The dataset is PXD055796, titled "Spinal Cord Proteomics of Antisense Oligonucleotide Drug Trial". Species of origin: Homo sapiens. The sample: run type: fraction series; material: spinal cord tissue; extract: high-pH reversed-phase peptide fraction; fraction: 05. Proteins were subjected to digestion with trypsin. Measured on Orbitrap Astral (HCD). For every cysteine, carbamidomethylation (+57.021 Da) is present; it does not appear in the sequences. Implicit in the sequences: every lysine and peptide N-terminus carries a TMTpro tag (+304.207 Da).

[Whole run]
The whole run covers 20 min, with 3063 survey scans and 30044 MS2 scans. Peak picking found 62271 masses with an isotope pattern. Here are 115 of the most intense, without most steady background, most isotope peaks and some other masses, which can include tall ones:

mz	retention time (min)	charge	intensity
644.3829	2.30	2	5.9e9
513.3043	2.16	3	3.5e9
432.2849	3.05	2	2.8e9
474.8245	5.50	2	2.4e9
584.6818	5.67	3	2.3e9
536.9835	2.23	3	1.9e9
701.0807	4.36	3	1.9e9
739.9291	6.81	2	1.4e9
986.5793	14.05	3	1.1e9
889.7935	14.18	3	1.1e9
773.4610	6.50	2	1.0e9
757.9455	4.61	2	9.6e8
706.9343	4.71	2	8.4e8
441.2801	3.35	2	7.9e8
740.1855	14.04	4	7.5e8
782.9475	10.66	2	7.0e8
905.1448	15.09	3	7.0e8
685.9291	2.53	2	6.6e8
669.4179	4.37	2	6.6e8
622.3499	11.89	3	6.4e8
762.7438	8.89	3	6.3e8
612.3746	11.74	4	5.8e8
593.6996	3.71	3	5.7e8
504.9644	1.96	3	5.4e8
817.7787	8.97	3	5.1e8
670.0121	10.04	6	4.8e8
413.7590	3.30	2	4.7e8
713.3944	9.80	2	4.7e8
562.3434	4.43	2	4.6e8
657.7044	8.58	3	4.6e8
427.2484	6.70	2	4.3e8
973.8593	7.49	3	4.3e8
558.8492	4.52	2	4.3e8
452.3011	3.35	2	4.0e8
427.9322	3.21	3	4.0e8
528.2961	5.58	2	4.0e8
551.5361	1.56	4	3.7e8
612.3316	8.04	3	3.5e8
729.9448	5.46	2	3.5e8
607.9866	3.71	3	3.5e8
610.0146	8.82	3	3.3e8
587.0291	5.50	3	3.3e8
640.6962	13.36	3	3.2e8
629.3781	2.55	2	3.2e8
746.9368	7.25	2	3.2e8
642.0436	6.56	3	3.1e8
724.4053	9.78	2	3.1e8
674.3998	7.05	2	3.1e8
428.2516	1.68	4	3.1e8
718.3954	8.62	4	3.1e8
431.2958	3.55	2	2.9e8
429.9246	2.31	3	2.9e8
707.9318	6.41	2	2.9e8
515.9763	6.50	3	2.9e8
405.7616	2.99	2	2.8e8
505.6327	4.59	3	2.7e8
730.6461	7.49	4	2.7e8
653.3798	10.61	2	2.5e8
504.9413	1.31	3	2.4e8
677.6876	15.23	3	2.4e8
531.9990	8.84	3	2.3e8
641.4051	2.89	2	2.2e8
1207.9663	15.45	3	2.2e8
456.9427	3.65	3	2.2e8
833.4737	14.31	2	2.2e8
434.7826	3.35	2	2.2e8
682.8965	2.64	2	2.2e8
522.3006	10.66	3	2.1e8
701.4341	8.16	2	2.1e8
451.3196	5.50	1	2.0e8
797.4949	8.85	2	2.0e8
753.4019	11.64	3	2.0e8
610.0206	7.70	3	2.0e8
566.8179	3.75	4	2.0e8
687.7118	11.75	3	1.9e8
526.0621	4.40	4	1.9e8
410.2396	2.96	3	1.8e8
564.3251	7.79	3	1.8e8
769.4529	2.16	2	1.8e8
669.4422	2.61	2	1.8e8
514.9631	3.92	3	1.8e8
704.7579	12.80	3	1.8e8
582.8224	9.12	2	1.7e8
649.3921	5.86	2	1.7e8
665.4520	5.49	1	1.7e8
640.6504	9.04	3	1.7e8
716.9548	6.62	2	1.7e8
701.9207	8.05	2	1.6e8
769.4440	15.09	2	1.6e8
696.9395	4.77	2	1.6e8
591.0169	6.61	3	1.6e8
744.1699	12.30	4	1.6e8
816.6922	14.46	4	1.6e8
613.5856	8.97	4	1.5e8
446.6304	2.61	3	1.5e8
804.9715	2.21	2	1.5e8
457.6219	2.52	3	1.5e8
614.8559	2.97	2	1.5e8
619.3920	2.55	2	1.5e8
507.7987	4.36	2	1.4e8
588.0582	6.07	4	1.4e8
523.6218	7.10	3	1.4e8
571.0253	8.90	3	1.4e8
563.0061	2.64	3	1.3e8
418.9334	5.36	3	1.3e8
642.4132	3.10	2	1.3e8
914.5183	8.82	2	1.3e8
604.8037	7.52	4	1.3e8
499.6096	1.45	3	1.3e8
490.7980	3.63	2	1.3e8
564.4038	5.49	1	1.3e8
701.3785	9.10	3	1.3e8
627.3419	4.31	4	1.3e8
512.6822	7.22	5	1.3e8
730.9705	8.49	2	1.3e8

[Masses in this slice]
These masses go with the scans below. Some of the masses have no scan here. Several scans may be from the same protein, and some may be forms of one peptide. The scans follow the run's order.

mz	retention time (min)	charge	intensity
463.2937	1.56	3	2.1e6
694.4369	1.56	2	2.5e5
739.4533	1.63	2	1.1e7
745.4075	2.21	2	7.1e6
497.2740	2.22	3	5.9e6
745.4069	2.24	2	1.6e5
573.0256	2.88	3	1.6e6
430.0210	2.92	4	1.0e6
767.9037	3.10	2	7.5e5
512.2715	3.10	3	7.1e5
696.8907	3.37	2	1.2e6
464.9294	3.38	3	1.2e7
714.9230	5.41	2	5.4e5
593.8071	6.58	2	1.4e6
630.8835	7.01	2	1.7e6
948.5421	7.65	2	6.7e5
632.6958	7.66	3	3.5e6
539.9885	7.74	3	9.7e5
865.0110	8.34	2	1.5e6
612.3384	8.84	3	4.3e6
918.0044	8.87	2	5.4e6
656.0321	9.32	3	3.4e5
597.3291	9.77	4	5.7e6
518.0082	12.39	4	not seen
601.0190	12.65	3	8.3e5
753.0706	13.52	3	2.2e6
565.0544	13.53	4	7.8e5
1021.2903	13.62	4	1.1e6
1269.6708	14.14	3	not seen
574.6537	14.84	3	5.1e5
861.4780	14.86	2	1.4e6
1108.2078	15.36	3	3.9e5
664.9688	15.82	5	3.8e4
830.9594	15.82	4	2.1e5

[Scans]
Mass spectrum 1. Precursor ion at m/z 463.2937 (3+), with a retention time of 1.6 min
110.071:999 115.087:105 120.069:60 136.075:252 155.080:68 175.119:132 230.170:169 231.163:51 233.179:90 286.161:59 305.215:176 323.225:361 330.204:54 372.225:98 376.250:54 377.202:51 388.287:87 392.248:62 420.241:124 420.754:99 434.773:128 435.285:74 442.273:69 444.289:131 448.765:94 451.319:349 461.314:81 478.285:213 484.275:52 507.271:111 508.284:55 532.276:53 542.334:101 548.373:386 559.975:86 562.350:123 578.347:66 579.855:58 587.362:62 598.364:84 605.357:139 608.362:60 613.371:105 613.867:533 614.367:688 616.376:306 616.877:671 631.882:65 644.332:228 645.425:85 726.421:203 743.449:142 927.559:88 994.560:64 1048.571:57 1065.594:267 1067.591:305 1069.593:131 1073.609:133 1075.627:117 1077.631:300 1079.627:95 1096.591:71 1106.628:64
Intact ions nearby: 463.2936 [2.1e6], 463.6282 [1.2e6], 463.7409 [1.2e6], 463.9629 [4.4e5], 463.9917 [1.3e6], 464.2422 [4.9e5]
Assignments: y2 at 548.373, y1 at 451.319, b5-NH3 at 726.421, whole tag at 305.215, b5 at 743.449, b6^2+ at 420.754, b5^2+ at 372.225, y7 at 927.559, y3 at 645.425, b3-NH3 at 598.364, b1 at 461.314, b1^2+ at 231.163
Candidate peptides:
1. RPGAGPPK (prob. 0.98)

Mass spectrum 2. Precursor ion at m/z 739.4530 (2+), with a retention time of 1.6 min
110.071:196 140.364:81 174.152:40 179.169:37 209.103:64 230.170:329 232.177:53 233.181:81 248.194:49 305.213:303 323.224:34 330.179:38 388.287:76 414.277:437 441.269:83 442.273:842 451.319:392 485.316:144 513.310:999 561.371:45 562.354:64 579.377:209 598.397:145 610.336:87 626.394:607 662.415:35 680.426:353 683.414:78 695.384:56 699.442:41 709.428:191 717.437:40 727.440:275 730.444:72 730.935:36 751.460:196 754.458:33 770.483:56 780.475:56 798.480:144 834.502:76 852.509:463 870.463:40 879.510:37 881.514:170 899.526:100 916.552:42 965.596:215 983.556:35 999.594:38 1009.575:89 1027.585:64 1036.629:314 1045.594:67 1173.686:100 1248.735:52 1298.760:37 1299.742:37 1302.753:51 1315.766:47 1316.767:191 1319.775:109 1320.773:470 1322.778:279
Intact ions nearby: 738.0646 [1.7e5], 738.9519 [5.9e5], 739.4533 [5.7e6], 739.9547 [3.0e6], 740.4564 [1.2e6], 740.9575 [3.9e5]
Assignments: b2 at 513.310, b1 at 442.273, b3 at 626.394, y5 at 852.509, a1 at 414.277, y1 at 451.319, y3 at 680.426, y7 at 1036.629, whole tag at 305.213, b4 at 727.440, y6 at 965.596, y2 at 579.377, y4 at 751.460, immonium H at 110.071, b4-H2O at 709.428, b6-H2O at 881.514, a3 at 598.397, b5 at 798.480, a2 at 485.316, b6 at 899.526, b7-H2O at 1009.575, y5-H2O at 834.502, precursor-H2O^2+ at 730.444, y2-NH3 at 562.354, b7 at 1027.585, a5 at 770.483, b5-H2O at 780.475, y2-H2O at 561.371, a4 at 699.442, a7 at 999.594, precursor-NH3^2+ at 730.935, y3-H2O at 662.415
Candidate peptides:
1. HAITATQK (prob. 0.99)

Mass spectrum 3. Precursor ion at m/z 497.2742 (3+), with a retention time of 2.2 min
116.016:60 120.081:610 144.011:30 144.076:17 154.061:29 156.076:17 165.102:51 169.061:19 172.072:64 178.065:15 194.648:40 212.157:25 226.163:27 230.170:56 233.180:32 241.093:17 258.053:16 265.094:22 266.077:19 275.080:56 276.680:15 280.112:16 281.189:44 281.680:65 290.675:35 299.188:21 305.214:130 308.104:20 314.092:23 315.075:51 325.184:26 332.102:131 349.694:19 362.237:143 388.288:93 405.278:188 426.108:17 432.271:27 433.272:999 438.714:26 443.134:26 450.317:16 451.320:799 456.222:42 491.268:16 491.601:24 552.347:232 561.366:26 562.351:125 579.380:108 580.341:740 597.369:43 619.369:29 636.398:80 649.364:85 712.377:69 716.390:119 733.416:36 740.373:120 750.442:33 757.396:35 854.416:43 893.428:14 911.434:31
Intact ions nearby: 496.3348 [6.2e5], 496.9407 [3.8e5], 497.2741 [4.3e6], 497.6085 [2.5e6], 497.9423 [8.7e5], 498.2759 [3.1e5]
Assignments: b2 at 433.272, y1 at 451.320, b3 at 580.341, immonium F at 120.081, a3 at 552.347, a2 at 405.278, b1 at 362.237, int CNG at 332.102, whole tag at 305.214, y2-NH3 at 562.351, b4 at 740.373, y2 at 579.380, y3 at 636.398, a4 at 712.377, y2-NH3^2+ at 281.680, int NG at 172.072, int CN at 275.080, b5 at 854.416, y4-NH3 at 733.416, y4 at 750.442, b6 at 911.434, y3-NH3 at 619.369, y1^2+ at 226.163, y2-H2O at 561.366, precursor-NH3^3+ at 491.601, int FC at 308.104, int NG-CO at 144.076, int FC-CO at 280.112, precursor-H2O^3+ at 491.268, b6-H2O at 893.428
Candidate peptides:
1. GAFCNGQK (prob. 0.99)

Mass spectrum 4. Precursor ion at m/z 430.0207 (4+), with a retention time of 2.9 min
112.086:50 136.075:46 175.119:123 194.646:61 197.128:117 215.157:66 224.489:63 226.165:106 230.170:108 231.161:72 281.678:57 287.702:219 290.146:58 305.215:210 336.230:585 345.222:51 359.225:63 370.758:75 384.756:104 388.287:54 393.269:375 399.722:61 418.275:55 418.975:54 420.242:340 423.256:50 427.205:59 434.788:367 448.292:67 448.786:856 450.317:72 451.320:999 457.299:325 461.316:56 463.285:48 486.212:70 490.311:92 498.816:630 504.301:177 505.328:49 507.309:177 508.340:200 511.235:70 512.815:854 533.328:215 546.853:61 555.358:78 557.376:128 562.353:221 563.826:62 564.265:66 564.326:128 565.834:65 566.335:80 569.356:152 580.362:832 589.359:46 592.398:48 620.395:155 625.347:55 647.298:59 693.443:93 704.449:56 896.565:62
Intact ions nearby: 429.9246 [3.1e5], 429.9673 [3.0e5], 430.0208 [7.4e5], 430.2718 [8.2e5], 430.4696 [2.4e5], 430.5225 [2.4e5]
Assignments: y1 at 451.320, b5^2+ at 448.786, b6^2+ at 512.815, y2 at 580.362, b3^2+ at 336.230, y2-H2O at 562.353, b2^2+ at 287.702, whole tag at 305.215, b6-NH3^2+ at 504.301, b7^2+ at 569.356, b2-NH3 at 557.376, y1^2+ at 226.165, b4^2+ at 384.756, y3 at 693.443, b1^2+ at 231.161, b5 at 896.565, y7-NH3^2+ at 563.826, y2-H2O^2+ at 281.678, b1 at 461.316, immonium R-NH3 at 112.086
Candidate peptides:
1. RLPPQQIEK (prob. 0.99)

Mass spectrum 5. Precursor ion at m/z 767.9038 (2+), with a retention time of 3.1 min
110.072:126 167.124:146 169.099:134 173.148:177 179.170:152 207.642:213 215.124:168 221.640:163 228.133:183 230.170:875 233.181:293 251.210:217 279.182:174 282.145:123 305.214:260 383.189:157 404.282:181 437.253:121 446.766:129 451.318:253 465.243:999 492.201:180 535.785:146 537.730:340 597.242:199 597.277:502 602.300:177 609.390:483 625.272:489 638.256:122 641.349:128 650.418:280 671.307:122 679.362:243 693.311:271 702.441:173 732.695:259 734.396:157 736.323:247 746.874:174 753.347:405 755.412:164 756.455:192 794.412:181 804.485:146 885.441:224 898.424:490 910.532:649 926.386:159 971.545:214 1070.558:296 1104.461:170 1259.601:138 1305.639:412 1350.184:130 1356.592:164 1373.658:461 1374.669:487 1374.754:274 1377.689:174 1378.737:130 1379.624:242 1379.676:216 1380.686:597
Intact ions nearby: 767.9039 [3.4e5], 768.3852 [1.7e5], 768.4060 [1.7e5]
Assignments: b1 at 465.243, y6 at 910.532, a2 at 597.277, b2 at 625.272, y3 at 609.390, y7 at 1070.558, whole tag at 305.214, y1 at 451.318, y4 at 756.455, y7^2+ at 535.785, y6-H2O^2+ at 446.766, a1 at 437.253
Candidate peptides:
1. CCPGFTGK (prob. 0.95)

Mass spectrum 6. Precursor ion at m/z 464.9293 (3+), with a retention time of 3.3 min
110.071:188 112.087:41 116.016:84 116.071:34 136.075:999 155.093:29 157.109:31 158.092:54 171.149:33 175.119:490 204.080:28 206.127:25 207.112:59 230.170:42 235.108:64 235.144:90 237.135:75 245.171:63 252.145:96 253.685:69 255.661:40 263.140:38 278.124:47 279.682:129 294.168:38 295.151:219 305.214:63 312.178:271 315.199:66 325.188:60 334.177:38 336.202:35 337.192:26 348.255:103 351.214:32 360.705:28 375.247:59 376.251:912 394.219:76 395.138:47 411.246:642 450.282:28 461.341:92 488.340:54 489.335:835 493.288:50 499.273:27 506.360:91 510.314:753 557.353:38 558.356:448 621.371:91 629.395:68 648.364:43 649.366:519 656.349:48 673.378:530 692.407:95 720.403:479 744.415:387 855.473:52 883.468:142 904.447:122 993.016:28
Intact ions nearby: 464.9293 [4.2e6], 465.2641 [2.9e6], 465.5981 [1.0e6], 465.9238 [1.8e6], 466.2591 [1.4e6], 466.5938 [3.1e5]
Assignments: immonium Y at 136.075, b1 at 376.251, b2 at 489.335, y4 at 510.314, y3 at 411.246, y5 at 673.378, b3 at 649.366, y1 at 175.119, b4 at 720.403, y6 at 744.415, y2 at 312.178, y2-NH3 at 295.151, immonium H at 110.071, b5 at 883.468, y7 at 904.447, a1 at 348.255, a4 at 692.407, a2 at 461.341, a3 at 621.371, int YV-CO at 235.144, y3-NH3 at 394.219, int VH at 237.135, int AY at 235.108, whole tag at 305.214, int AY-CO at 207.112, y1-NH3 at 158.092, a5 at 855.473, y4-NH3 at 493.288, y5-NH3 at 656.349, int CAY at 395.138, immonium R-NH3 at 112.087, y4^2+ at 255.661, int AYV at 334.177, int YV at 263.140, y2-H2O at 294.168, int VVH at 336.202, y1-H2O at 157.109, y5^2+ at 337.192, y3^2+ at 206.127
Candidate peptides:
1. ALCAYVVHR (prob. 0.99)

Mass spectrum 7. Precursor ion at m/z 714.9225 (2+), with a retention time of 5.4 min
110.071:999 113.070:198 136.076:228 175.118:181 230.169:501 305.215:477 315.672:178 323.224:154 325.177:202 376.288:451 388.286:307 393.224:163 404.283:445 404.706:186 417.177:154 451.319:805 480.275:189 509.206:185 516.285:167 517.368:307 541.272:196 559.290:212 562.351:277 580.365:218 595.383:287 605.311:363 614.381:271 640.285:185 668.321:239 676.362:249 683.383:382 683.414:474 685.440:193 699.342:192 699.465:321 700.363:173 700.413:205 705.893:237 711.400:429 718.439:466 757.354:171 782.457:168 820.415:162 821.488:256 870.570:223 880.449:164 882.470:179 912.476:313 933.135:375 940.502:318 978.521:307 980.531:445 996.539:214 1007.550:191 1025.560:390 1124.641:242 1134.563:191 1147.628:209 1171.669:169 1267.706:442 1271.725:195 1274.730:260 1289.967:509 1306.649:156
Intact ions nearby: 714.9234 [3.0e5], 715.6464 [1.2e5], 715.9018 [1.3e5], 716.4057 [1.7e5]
Assignments: y1 at 451.319, whole tag at 305.215, b4 at 718.439, a1 at 376.288, b1 at 404.283, y3 at 711.400, y6 at 1025.560, y5 at 912.476, b6 at 978.521, b2 at 517.368, y2-H2O at 562.351, y2 at 580.365, y6-H2O at 1007.550, y4-NH3^2+ at 404.706
Candidate peptides:
1. VLSNMEK (prob. 0.95)

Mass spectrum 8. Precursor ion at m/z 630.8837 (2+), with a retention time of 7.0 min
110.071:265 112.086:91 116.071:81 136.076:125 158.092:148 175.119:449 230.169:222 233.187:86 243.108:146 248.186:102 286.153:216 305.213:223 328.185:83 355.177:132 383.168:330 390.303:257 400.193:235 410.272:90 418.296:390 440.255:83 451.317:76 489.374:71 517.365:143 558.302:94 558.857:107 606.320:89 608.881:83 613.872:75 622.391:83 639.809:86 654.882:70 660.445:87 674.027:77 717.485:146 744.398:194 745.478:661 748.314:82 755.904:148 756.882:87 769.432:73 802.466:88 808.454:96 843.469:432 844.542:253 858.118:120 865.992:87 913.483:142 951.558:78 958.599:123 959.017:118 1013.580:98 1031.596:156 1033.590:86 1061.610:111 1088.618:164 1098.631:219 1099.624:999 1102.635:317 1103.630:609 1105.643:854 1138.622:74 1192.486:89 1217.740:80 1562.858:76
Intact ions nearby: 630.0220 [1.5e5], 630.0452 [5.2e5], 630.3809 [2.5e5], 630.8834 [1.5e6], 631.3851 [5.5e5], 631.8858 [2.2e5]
Assignments: b4 at 745.478, y1 at 175.119, y7 at 843.469, b1 at 418.296, a1 at 390.303, b5 at 844.542, y3-NH3 at 400.193, whole tag at 305.213, y2-NH3 at 286.153, y6 at 744.398, y1-NH3 at 158.092, a4 at 717.485, b2 at 517.365, b6 at 958.599, immonium R-NH3 at 112.086, int VDL at 328.185, a2 at 489.374
Candidate peptides:
1. LVDLVNQR (prob. 0.98)

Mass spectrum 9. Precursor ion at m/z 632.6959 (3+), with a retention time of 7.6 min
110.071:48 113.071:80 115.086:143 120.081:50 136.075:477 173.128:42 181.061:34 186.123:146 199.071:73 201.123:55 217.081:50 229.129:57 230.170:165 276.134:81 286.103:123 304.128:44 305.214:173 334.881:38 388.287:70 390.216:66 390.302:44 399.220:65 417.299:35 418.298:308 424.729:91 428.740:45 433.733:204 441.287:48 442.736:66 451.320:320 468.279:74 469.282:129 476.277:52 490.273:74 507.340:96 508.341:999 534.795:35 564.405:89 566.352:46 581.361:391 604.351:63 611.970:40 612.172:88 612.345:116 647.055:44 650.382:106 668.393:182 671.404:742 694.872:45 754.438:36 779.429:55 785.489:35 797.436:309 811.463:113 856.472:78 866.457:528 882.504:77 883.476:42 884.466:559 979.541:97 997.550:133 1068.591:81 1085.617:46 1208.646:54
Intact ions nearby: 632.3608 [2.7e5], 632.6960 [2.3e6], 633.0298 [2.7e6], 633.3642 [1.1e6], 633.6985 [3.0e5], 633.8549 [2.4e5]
Assignments: y2 at 508.341, y3 at 671.404, b5 at 884.466, b5-H2O at 866.457, immonium Y at 136.075, b2 at 581.361, y1 at 451.320, b4 at 797.436, b1 at 418.298, b3 at 668.393, whole tag at 305.214, b6 at 997.550, b3-H2O at 650.382, b6-H2O at 979.541, b7 at 1068.591, a5 at 856.472, int SE-H2O at 199.071, int SL at 201.123, b4-H2O at 779.429, int SE at 217.081, a1 at 390.302, int SL-CO at 173.128
Candidate peptides:
1. LYSESLARYGK via the M+1 peak (prob. 0.90)

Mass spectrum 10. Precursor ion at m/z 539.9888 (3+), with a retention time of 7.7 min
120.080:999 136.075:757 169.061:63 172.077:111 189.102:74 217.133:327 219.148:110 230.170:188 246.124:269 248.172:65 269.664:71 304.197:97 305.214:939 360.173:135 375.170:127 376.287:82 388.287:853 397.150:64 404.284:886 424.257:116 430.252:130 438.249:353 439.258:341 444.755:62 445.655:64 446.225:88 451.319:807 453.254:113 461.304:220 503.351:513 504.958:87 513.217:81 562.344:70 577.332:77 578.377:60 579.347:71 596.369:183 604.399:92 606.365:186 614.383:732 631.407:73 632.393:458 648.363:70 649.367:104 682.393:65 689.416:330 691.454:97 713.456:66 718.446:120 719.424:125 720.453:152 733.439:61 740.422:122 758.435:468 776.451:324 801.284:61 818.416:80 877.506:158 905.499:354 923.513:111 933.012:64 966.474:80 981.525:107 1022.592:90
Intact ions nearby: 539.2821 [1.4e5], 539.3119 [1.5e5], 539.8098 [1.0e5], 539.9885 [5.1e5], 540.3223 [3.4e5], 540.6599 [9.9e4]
Assignments: none made
Candidate peptides: no peptide assigned

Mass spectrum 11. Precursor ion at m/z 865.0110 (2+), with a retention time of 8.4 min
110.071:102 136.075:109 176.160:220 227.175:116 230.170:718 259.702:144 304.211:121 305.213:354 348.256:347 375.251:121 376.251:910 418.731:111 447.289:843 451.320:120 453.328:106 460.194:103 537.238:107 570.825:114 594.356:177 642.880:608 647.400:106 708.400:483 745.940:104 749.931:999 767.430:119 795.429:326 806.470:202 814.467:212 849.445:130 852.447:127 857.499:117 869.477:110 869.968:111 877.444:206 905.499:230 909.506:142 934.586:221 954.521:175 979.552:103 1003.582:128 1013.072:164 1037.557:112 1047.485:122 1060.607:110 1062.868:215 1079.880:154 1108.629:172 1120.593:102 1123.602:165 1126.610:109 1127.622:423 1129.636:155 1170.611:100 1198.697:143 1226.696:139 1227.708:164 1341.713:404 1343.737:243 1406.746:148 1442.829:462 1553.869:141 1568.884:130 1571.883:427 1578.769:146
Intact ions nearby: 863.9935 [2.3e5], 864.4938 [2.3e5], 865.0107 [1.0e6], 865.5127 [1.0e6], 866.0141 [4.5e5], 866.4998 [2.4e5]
Assignments: b9^2+ at 749.931, b1 at 376.251, b2 at 447.289, b7^2+ at 642.880, b4 at 708.400, whole tag at 305.213, a1 at 348.256, b5 at 795.429, y6 at 934.586, b10^2+ at 806.470, b3 at 594.356, b6 at 852.447, int KVD at 647.400
Candidate peptides:
1. AAFNSGKVDIV (prob. 0.99)

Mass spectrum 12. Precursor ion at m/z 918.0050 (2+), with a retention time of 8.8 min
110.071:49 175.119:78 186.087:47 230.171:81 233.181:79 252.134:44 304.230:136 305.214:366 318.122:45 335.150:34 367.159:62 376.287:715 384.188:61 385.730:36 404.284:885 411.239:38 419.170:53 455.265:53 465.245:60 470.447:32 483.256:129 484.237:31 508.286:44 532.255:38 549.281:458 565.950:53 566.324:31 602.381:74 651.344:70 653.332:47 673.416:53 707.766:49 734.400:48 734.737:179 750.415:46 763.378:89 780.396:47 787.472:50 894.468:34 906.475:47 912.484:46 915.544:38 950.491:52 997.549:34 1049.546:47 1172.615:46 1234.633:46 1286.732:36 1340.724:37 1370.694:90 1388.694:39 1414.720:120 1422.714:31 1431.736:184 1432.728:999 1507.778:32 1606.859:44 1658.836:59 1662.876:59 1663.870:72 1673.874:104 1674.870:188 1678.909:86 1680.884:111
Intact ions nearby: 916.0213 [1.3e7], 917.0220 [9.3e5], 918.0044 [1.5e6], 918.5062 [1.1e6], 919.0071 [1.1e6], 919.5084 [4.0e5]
Assignments: b1 at 404.284, a1 at 376.287, y4 at 549.281, whole tag at 305.214, y13 at 1431.736, int PTANV at 483.256, y13-NH3 at 1414.720, y6 at 763.378, y1 at 175.119, b3 at 602.381, int PTAN at 384.188, b4 at 673.416, y3-NH3 at 419.170, b5 at 787.472, int AN at 186.087, y2-NH3 at 318.122, y4-NH3 at 532.255, b10 at 1286.732, y2 at 335.150
Candidate peptides:
1. VPTANVSVVDLTCR (prob. 0.99)

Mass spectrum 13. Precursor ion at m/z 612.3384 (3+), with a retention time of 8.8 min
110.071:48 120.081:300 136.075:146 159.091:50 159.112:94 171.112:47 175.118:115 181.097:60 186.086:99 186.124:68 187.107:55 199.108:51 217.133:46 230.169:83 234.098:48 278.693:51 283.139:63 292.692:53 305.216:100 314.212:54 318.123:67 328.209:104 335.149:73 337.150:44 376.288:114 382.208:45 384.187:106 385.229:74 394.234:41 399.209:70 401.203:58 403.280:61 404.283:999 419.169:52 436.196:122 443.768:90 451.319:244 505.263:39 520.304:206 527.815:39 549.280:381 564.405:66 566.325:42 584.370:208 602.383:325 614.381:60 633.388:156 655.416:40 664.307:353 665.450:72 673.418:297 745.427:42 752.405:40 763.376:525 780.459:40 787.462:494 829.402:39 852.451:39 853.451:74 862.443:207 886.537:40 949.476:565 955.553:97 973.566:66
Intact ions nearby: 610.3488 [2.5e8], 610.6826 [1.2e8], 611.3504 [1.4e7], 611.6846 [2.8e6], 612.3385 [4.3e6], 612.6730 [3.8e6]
Same neutral mass as scan 12, at another charge and at about the same time. Shared peaks include scan 12's b1, b3, b4, b5, y1, y2, y4 and y6.
Assignments: b1 at 404.283, y8 at 949.476, y6 at 763.376, b5 at 787.462, y4 at 549.280, y5 at 664.307, b3 at 602.383, b4 at 673.418, b3-H2O at 584.370, y7 at 862.443, y3 at 436.196, y1 at 175.118, a1 at 376.288, int PTAN at 384.187, whole tag at 305.216, int AN at 186.086, b7-H2O at 955.553, int VS-CO at 159.112, y2 at 335.149, y2-NH3 at 318.123, b7 at 973.566, int PT-H2O at 181.097, int SVVD at 401.203, int VS at 187.107, y3-NH3 at 419.169, int PT at 199.108, int PT-CO at 171.112, b6 at 886.537
Candidate peptides:
1. VPTANVSVVDLTCR (prob. 0.99)

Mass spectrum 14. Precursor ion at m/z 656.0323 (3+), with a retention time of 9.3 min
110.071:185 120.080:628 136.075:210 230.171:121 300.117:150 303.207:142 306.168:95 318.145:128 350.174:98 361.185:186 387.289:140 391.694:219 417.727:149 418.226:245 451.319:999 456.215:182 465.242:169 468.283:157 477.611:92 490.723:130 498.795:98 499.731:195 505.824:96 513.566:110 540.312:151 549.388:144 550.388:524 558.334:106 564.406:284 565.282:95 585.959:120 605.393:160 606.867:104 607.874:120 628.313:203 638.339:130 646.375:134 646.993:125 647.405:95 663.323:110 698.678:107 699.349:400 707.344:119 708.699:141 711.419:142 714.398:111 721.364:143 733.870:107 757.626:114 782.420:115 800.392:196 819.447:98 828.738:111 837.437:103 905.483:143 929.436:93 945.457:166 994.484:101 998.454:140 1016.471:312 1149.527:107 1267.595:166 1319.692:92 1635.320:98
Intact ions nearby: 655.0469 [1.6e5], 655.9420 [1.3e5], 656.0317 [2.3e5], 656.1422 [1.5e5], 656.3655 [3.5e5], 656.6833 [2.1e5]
Assignments: y1 at 451.319, y2 at 550.388, b3 at 699.349, b6 at 1016.471, immonium Y at 136.075, b2 at 628.313, b4 at 800.392, b1 at 468.283, b6-H2O at 998.454, b5 at 929.436
Candidate peptides:
1. YCATESLSSLVK (prob. 0.99)

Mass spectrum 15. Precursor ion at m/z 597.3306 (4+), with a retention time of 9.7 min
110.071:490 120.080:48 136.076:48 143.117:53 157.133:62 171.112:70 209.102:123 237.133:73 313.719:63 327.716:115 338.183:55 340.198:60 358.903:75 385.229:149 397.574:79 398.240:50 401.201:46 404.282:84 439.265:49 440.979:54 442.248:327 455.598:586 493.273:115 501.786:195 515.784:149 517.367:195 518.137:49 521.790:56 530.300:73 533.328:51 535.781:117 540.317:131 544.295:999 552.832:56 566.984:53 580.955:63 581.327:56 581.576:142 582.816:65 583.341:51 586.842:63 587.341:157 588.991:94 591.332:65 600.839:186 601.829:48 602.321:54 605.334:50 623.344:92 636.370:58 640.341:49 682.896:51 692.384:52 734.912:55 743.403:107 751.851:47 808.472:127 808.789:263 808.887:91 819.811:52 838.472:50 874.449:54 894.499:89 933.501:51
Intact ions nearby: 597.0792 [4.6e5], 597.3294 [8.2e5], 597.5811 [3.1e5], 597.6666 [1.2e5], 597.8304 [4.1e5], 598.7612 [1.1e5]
Assignments: b7^2+ at 544.295, immonium H at 110.071, b5^2+ at 442.248, b2 at 517.367, b8^2+ at 600.839, b4^2+ at 385.229, b6^2+ at 515.784, precursor-CH4SO^4+ M+1 at 581.576, y5 at 540.317, int HA at 209.102, b7-NH3^2+ at 535.781, b3^2+ at 327.716, b11^2+ at 743.403, y6-H2O at 623.344, y9-CH4SO at 894.499, b1 at 404.282, int VH at 237.133, int GI at 171.112, y3 at 340.198, precursor-CH4SO^4+ at 581.327, int TVH at 338.183, int GI-CO at 143.117, y4 at 439.265, immonium F at 120.080
Candidate peptides:
1. VIHDNFGIVEGLM(ox)TTVHAI (prob. 0.90)

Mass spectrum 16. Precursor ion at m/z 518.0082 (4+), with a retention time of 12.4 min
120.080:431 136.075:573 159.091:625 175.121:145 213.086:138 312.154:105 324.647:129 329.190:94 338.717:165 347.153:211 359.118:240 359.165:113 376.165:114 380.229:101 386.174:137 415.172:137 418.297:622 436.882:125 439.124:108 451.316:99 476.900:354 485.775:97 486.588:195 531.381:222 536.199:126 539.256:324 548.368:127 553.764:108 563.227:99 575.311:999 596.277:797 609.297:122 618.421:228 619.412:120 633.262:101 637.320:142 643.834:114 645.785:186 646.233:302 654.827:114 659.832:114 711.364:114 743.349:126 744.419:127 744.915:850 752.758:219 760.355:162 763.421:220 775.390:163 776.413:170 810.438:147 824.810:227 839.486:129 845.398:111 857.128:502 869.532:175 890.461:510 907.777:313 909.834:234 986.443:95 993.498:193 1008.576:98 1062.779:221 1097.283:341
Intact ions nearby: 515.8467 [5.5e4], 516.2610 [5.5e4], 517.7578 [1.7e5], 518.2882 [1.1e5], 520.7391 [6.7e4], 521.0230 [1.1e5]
Assignments: y5 at 596.277, immonium W at 159.091, b1 at 418.297, immonium Y at 136.075, immonium F at 120.080, y4 at 539.256, int DNE at 359.118, b3 at 618.421, b2 at 531.381, y1 at 175.121, y6 at 743.349, y3-NH3 at 359.165, y8 at 986.443
Candidate peptides:
1. LISWYDNEFGYSNR via the M+1 peak (prob. 0.99)

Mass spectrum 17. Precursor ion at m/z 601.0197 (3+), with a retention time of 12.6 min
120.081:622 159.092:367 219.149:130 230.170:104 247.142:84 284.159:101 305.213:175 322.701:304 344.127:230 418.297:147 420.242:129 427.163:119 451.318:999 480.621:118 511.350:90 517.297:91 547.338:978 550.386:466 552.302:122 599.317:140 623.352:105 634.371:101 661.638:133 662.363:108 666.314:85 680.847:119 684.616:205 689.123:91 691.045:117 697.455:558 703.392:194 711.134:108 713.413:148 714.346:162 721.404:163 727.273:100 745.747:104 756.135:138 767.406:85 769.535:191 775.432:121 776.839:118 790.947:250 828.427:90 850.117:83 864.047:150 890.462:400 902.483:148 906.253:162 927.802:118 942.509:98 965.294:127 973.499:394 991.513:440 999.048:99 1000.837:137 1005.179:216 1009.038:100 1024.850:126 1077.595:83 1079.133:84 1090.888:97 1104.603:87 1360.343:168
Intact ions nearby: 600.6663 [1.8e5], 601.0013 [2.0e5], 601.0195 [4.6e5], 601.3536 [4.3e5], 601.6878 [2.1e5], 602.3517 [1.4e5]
Assignments: y1 at 451.318, b2 at 547.338, immonium F at 120.081, y3 at 697.455, y2 at 550.386, b6 at 991.513, b5 at 890.462, b6-H2O at 973.499, int PMD at 344.127, whole tag at 305.213, b1 at 418.297, int FV-CO at 219.149, b4 at 775.432, int FV at 247.142
Candidate peptides:
1. LEPMDTIFVK (prob. 0.99)

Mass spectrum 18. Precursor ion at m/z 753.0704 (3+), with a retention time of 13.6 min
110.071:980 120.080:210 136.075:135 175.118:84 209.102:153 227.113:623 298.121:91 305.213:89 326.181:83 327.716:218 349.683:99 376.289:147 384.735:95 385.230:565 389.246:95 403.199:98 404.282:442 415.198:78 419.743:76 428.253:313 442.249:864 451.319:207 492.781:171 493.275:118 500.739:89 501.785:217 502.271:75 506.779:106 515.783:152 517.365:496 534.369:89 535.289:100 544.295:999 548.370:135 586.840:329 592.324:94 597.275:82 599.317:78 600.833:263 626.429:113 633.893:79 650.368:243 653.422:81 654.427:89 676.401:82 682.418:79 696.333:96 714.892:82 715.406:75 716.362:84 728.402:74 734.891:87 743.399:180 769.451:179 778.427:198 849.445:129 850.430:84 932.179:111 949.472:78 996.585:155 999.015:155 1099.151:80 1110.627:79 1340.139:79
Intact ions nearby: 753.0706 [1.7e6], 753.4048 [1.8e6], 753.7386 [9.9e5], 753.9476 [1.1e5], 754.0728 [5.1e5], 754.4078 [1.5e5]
Relative to scan 15, the neutral mass is about 129.10 Da lighter. Recurring here: scan 15's b2, b3^2+, b4^2+, b5^2+, b6^2+, b7^2+, b8^2+ and b11^2+.
Assignments: b7^2+ at 544.295, immonium H at 110.071, b5^2+ at 442.249, y2 at 227.113, b4^2+ at 385.230, b2 at 517.365, b1 at 404.282, b8^2+ at 600.833, b9^2+ at 650.368, b3^2+ at 327.716, immonium F at 120.080, b11^2+ at 743.399, b4 at 769.451, y2-H2O at 209.102, b6^2+ at 515.783, a1 at 376.289, a3 at 626.429, b6-H2O^2+ at 506.779, b7-H2O^2+ at 535.289, int GLMT at 403.199, b8-NH3^2+ at 592.324, b3 at 654.427, whole tag at 305.213, b11-NH3^2+ at 734.891, y3 at 326.181, b10^2+ at 714.892
Candidate peptides:
1. VIHDNFGIVEGLMTTVHA (prob. 0.99)

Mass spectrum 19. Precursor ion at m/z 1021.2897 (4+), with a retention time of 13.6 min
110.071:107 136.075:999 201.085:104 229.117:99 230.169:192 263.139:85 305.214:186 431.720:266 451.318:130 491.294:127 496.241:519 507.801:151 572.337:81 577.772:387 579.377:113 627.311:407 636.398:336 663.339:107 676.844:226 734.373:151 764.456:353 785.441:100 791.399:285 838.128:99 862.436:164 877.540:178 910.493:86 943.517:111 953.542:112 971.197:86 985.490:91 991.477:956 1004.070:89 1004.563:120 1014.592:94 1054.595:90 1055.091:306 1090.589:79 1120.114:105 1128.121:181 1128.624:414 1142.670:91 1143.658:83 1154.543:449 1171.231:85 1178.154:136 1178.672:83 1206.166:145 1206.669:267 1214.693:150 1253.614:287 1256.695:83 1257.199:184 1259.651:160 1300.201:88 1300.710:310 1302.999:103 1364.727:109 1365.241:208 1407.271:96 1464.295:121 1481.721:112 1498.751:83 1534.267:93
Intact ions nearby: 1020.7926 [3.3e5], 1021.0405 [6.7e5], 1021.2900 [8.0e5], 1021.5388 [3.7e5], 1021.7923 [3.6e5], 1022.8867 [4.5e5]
Assignments: immonium Y at 136.075, b7 at 991.477, b8 at 1154.543, y16^2+ M+1 at 1128.624, y5 at 764.456, y4 at 636.398, y20^2+ M+1 at 1300.710, y15^2+ M+1 at 1055.091, b9 at 1253.614, b5 at 791.399, y18^2+ M+1 at 1206.669, whole tag at 305.214, y19^2+ M+1 at 1257.199, y16^2+ at 1128.121, y6 at 877.540, b6 at 862.436, y7^2+ at 507.801, b4 at 734.373, y18^2+ at 1206.166, y1 at 451.318, b1 at 491.294, y14^2+ M+1 at 1004.563, y3 at 579.377, b11 at 1481.721, y13^2+ at 953.542, y21^2+ at 1364.727, b3 at 663.339, immonium H at 110.071, int AE at 201.085, y17^3+ at 785.441, y19^3+ at 838.128, int VE at 229.117, y7 at 1014.592, y9 at 1142.670, y15^2+ at 1054.595, y14^2+ at 1004.070, y20^2+ at 1300.201, int YV at 263.139, y19^2+ at 1256.695
Candidate peptides:
1. WGDAGAEYVVESTGVFTTMEKAGAHLQGGAK via the M+2 peak (prob. 0.99)

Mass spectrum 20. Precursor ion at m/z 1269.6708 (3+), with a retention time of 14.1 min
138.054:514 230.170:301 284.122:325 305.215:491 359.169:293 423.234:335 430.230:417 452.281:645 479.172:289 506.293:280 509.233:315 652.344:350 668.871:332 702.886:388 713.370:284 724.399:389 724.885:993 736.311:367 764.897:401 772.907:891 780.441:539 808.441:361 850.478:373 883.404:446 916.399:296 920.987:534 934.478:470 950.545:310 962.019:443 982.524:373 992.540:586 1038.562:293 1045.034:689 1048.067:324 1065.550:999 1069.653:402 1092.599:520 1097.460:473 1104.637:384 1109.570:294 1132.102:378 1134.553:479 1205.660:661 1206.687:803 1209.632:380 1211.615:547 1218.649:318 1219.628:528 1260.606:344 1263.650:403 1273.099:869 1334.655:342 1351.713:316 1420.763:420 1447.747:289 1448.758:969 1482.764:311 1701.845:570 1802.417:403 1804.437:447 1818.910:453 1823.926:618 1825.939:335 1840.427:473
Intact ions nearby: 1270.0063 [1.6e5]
Assignments: b10 M+1 at 1448.758, b11^2+ at 772.907, y10 at 1205.660, y29^2+ at 1701.845, y6 at 780.441, b19^2+ at 1219.628, whole tag at 305.215, b14^2+ at 934.478, precursor-NH3^3+ at 1263.650, y3 at 423.234, y15 at 1825.939, y12 at 1482.764, int PFN at 359.169, b16-H2O^2+ at 1038.562, b10 at 1447.747
Candidate peptides:
1. VNSQRPFNAEPPPELLTENYITPNPIFFTR via the M+1 peak (prob. 0.90)

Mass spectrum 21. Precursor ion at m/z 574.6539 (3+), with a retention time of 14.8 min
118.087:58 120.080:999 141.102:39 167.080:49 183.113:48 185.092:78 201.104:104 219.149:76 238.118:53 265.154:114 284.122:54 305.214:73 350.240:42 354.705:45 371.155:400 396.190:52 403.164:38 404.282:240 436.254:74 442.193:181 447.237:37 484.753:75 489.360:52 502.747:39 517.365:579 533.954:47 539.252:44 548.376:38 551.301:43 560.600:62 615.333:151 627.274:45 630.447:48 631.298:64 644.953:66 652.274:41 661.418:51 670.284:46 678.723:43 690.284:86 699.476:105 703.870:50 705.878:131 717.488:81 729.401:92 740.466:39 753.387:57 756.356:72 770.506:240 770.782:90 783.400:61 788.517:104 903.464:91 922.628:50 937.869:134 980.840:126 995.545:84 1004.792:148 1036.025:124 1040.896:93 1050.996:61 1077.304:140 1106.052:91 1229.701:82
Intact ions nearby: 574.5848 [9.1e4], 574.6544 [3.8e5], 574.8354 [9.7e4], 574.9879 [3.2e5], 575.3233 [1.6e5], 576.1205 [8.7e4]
Assignments: immonium F at 120.080, b2 at 517.365, int PSAD at 371.155, b5-H2O at 770.506, b1 at 404.282, int PSADA at 442.193, y2 at 265.154, b4-H2O at 699.476, b5 at 788.517, b10 at 1229.701, b4 at 717.488, whole tag at 305.214, y1 at 118.087, int DAP at 284.122, y3 at 396.190, b3 at 630.447
Candidate peptides:
1. VIISAPSADAPMFV (prob. 0.99)

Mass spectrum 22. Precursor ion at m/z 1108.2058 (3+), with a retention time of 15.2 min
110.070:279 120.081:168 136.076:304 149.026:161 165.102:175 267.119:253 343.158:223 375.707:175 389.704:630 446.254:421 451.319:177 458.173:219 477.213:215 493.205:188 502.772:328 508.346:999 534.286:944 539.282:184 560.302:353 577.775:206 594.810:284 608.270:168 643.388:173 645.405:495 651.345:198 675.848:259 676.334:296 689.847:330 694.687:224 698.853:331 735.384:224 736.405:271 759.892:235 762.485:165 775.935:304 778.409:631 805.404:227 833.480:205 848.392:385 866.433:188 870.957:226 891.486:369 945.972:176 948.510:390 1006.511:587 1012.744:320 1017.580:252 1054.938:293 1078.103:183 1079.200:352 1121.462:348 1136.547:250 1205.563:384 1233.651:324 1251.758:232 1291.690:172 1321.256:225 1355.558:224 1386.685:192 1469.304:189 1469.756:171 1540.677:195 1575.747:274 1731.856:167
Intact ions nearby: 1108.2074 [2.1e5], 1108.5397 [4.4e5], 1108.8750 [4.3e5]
Assignments: y2 at 508.346, b2 at 534.286, b4 at 778.409, b6 at 1006.511, y3 at 645.405, y6 at 948.510, b5 at 891.486, b8 at 1233.651, immonium Y at 136.076, immonium H at 110.070, int YM(ox)F at 458.173, y5 at 833.480, y9 at 1386.685, y1 at 451.319, immonium F at 120.081
Candidate peptides:
1. NDPFIDLNYMVYM(ox)FQYDSTHGK (prob. 0.60)
2. NDPFIDLNYM(ox)VYMFQYDSTHGK (prob. 0.40)
Same sequence; the site is what is uncertain.

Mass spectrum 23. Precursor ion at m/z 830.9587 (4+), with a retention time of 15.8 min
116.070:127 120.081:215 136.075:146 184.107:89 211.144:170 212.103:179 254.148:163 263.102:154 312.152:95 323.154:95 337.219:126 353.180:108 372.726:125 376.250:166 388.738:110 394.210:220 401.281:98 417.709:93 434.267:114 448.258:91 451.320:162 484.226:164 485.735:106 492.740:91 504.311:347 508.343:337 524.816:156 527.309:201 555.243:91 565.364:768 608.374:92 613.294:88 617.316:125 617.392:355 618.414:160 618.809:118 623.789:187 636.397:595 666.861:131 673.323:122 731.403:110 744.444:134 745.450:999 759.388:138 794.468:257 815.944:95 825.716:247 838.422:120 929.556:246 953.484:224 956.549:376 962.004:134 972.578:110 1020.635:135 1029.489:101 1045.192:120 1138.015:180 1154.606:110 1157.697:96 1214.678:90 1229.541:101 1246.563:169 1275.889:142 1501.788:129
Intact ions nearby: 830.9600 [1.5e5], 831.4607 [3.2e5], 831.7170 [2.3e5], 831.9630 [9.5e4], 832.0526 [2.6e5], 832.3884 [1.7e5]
Assignments: b4 at 745.450, y3 at 565.364, y4 at 636.397, b6 at 956.549, b3 at 617.392, b2 at 504.311, y2 at 508.343, y6 at 794.468, int PPAQ at 394.210, immonium F at 120.081, int PN at 212.103, b1 at 376.250, y1 at 451.320, int FD at 263.102, immonium Y at 136.075, y8 at 1020.635, y6-H2O^2+ at 388.738, int PN-CO at 184.107
Candidate peptides:
1. AQLQPNPPAQLANYEFDVLISAAGGK (prob. 0.90)

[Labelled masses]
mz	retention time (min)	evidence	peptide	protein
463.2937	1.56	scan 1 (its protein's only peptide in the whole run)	RPGAGPPK	MAPK8IP1 (rests on one peptide)
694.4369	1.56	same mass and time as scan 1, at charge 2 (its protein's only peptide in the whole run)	RPGAGPPK	MAPK8IP1 (rests on one peptide)
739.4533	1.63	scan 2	HAITATQK	GAPDH
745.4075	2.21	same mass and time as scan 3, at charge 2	GAFCNGQK	IMPA1
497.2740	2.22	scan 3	GAFCNGQK	IMPA1
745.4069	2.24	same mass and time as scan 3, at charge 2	GAFCNGQK	IMPA1
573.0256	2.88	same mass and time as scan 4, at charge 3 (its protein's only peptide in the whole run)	RLPPQQIEK	CAPZB (rests on one peptide)
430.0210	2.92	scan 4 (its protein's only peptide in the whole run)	RLPPQQIEK	CAPZB (rests on one peptide)
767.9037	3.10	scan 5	CCPGFTGK	EMILIN3
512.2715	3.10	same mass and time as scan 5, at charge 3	CCPGFTGK	EMILIN3
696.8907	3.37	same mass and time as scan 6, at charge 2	ALCAYVVHR	EMILIN3
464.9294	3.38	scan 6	ALCAYVVHR	EMILIN3
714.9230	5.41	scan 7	VLSNMEK	IMPA1
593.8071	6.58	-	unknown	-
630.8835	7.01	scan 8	LVDLVNQR	MICAL1
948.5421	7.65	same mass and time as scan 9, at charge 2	LYSESLARYGK via the M+1 peak	GDI1 (or a close relative)
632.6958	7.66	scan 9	LYSESLARYGK via the M+1 peak	GDI1 (or a close relative)
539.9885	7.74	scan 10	unknown	-
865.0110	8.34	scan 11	AAFNSGKVDIV	GAPDH
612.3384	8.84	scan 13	VPTANVSVVDLTCR	GAPDH
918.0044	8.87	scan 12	VPTANVSVVDLTCR	GAPDH
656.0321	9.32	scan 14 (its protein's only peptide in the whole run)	YCATESLSSLVK	ABCA5 (rests on one peptide)
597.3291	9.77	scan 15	VIHDNFGIVEGLM(ox)TTVHAI	GAPDH
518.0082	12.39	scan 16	LISWYDNEFGYSNR via the M+1 peak	GAPDH
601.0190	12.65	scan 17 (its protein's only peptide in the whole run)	LEPMDTIFVK	ARHGAP23 (or a close relative) (rests on one peptide)
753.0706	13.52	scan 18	VIHDNFGIVEGLMTTVHA	GAPDH
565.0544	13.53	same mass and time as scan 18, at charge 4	VIHDNFGIVEGLMTTVHA	GAPDH
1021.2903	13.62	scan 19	WGDAGAEYVVESTGVFTTMEKAGAHLQGGAK via the M+2 peak	GAPDH
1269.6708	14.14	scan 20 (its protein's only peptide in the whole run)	VNSQRPFNAEPPPELLTENYITPNPIFFTR via the M+1 peak	SUOX (rests on one peptide)
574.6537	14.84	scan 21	VIISAPSADAPMFV	GAPDH
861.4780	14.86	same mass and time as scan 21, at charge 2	VIISAPSADAPMFV	GAPDH
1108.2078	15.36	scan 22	NDPFIDLNYMVYM(ox)FQYDSTHGK (site uncertain)	GAPDH
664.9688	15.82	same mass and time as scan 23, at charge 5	AQLQPNPPAQLANYEFDVLISAAGGK	MICAL1
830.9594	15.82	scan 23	AQLQPNPPAQLANYEFDVLISAAGGK	MICAL1

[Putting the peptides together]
- Scans 2, 11, 12, 13, 15, 16, 18, 19, 21 and 22: 9 peptides of Glyceraldehyde-3-phosphate dehydrogenase (GAPDH, P04406). These scans cover residues 21-31, 34-55, 87-117, 119-132, 163-186, 235-248 and 310-323 of its 335 residues.
- Scans 3 and 7: 2 peptides of Inositol monophosphatase 1 (IMPA1, P29218). These scans cover residues 138-145 and 175-181 of its 277 residues.
- Scans 5 and 6: 2 peptides of EMILIN-3 (EMILIN3, Q9NT22). These scans cover residues 57-65 and 120-127 of its 766 residues.
- Scans 8 and 23: 2 peptides of [F-actin]-monooxygenase MICAL1 (MICAL1, Q8TDZ2). These scans cover residues 196-221 and 1037-1044 of its 1067 residues.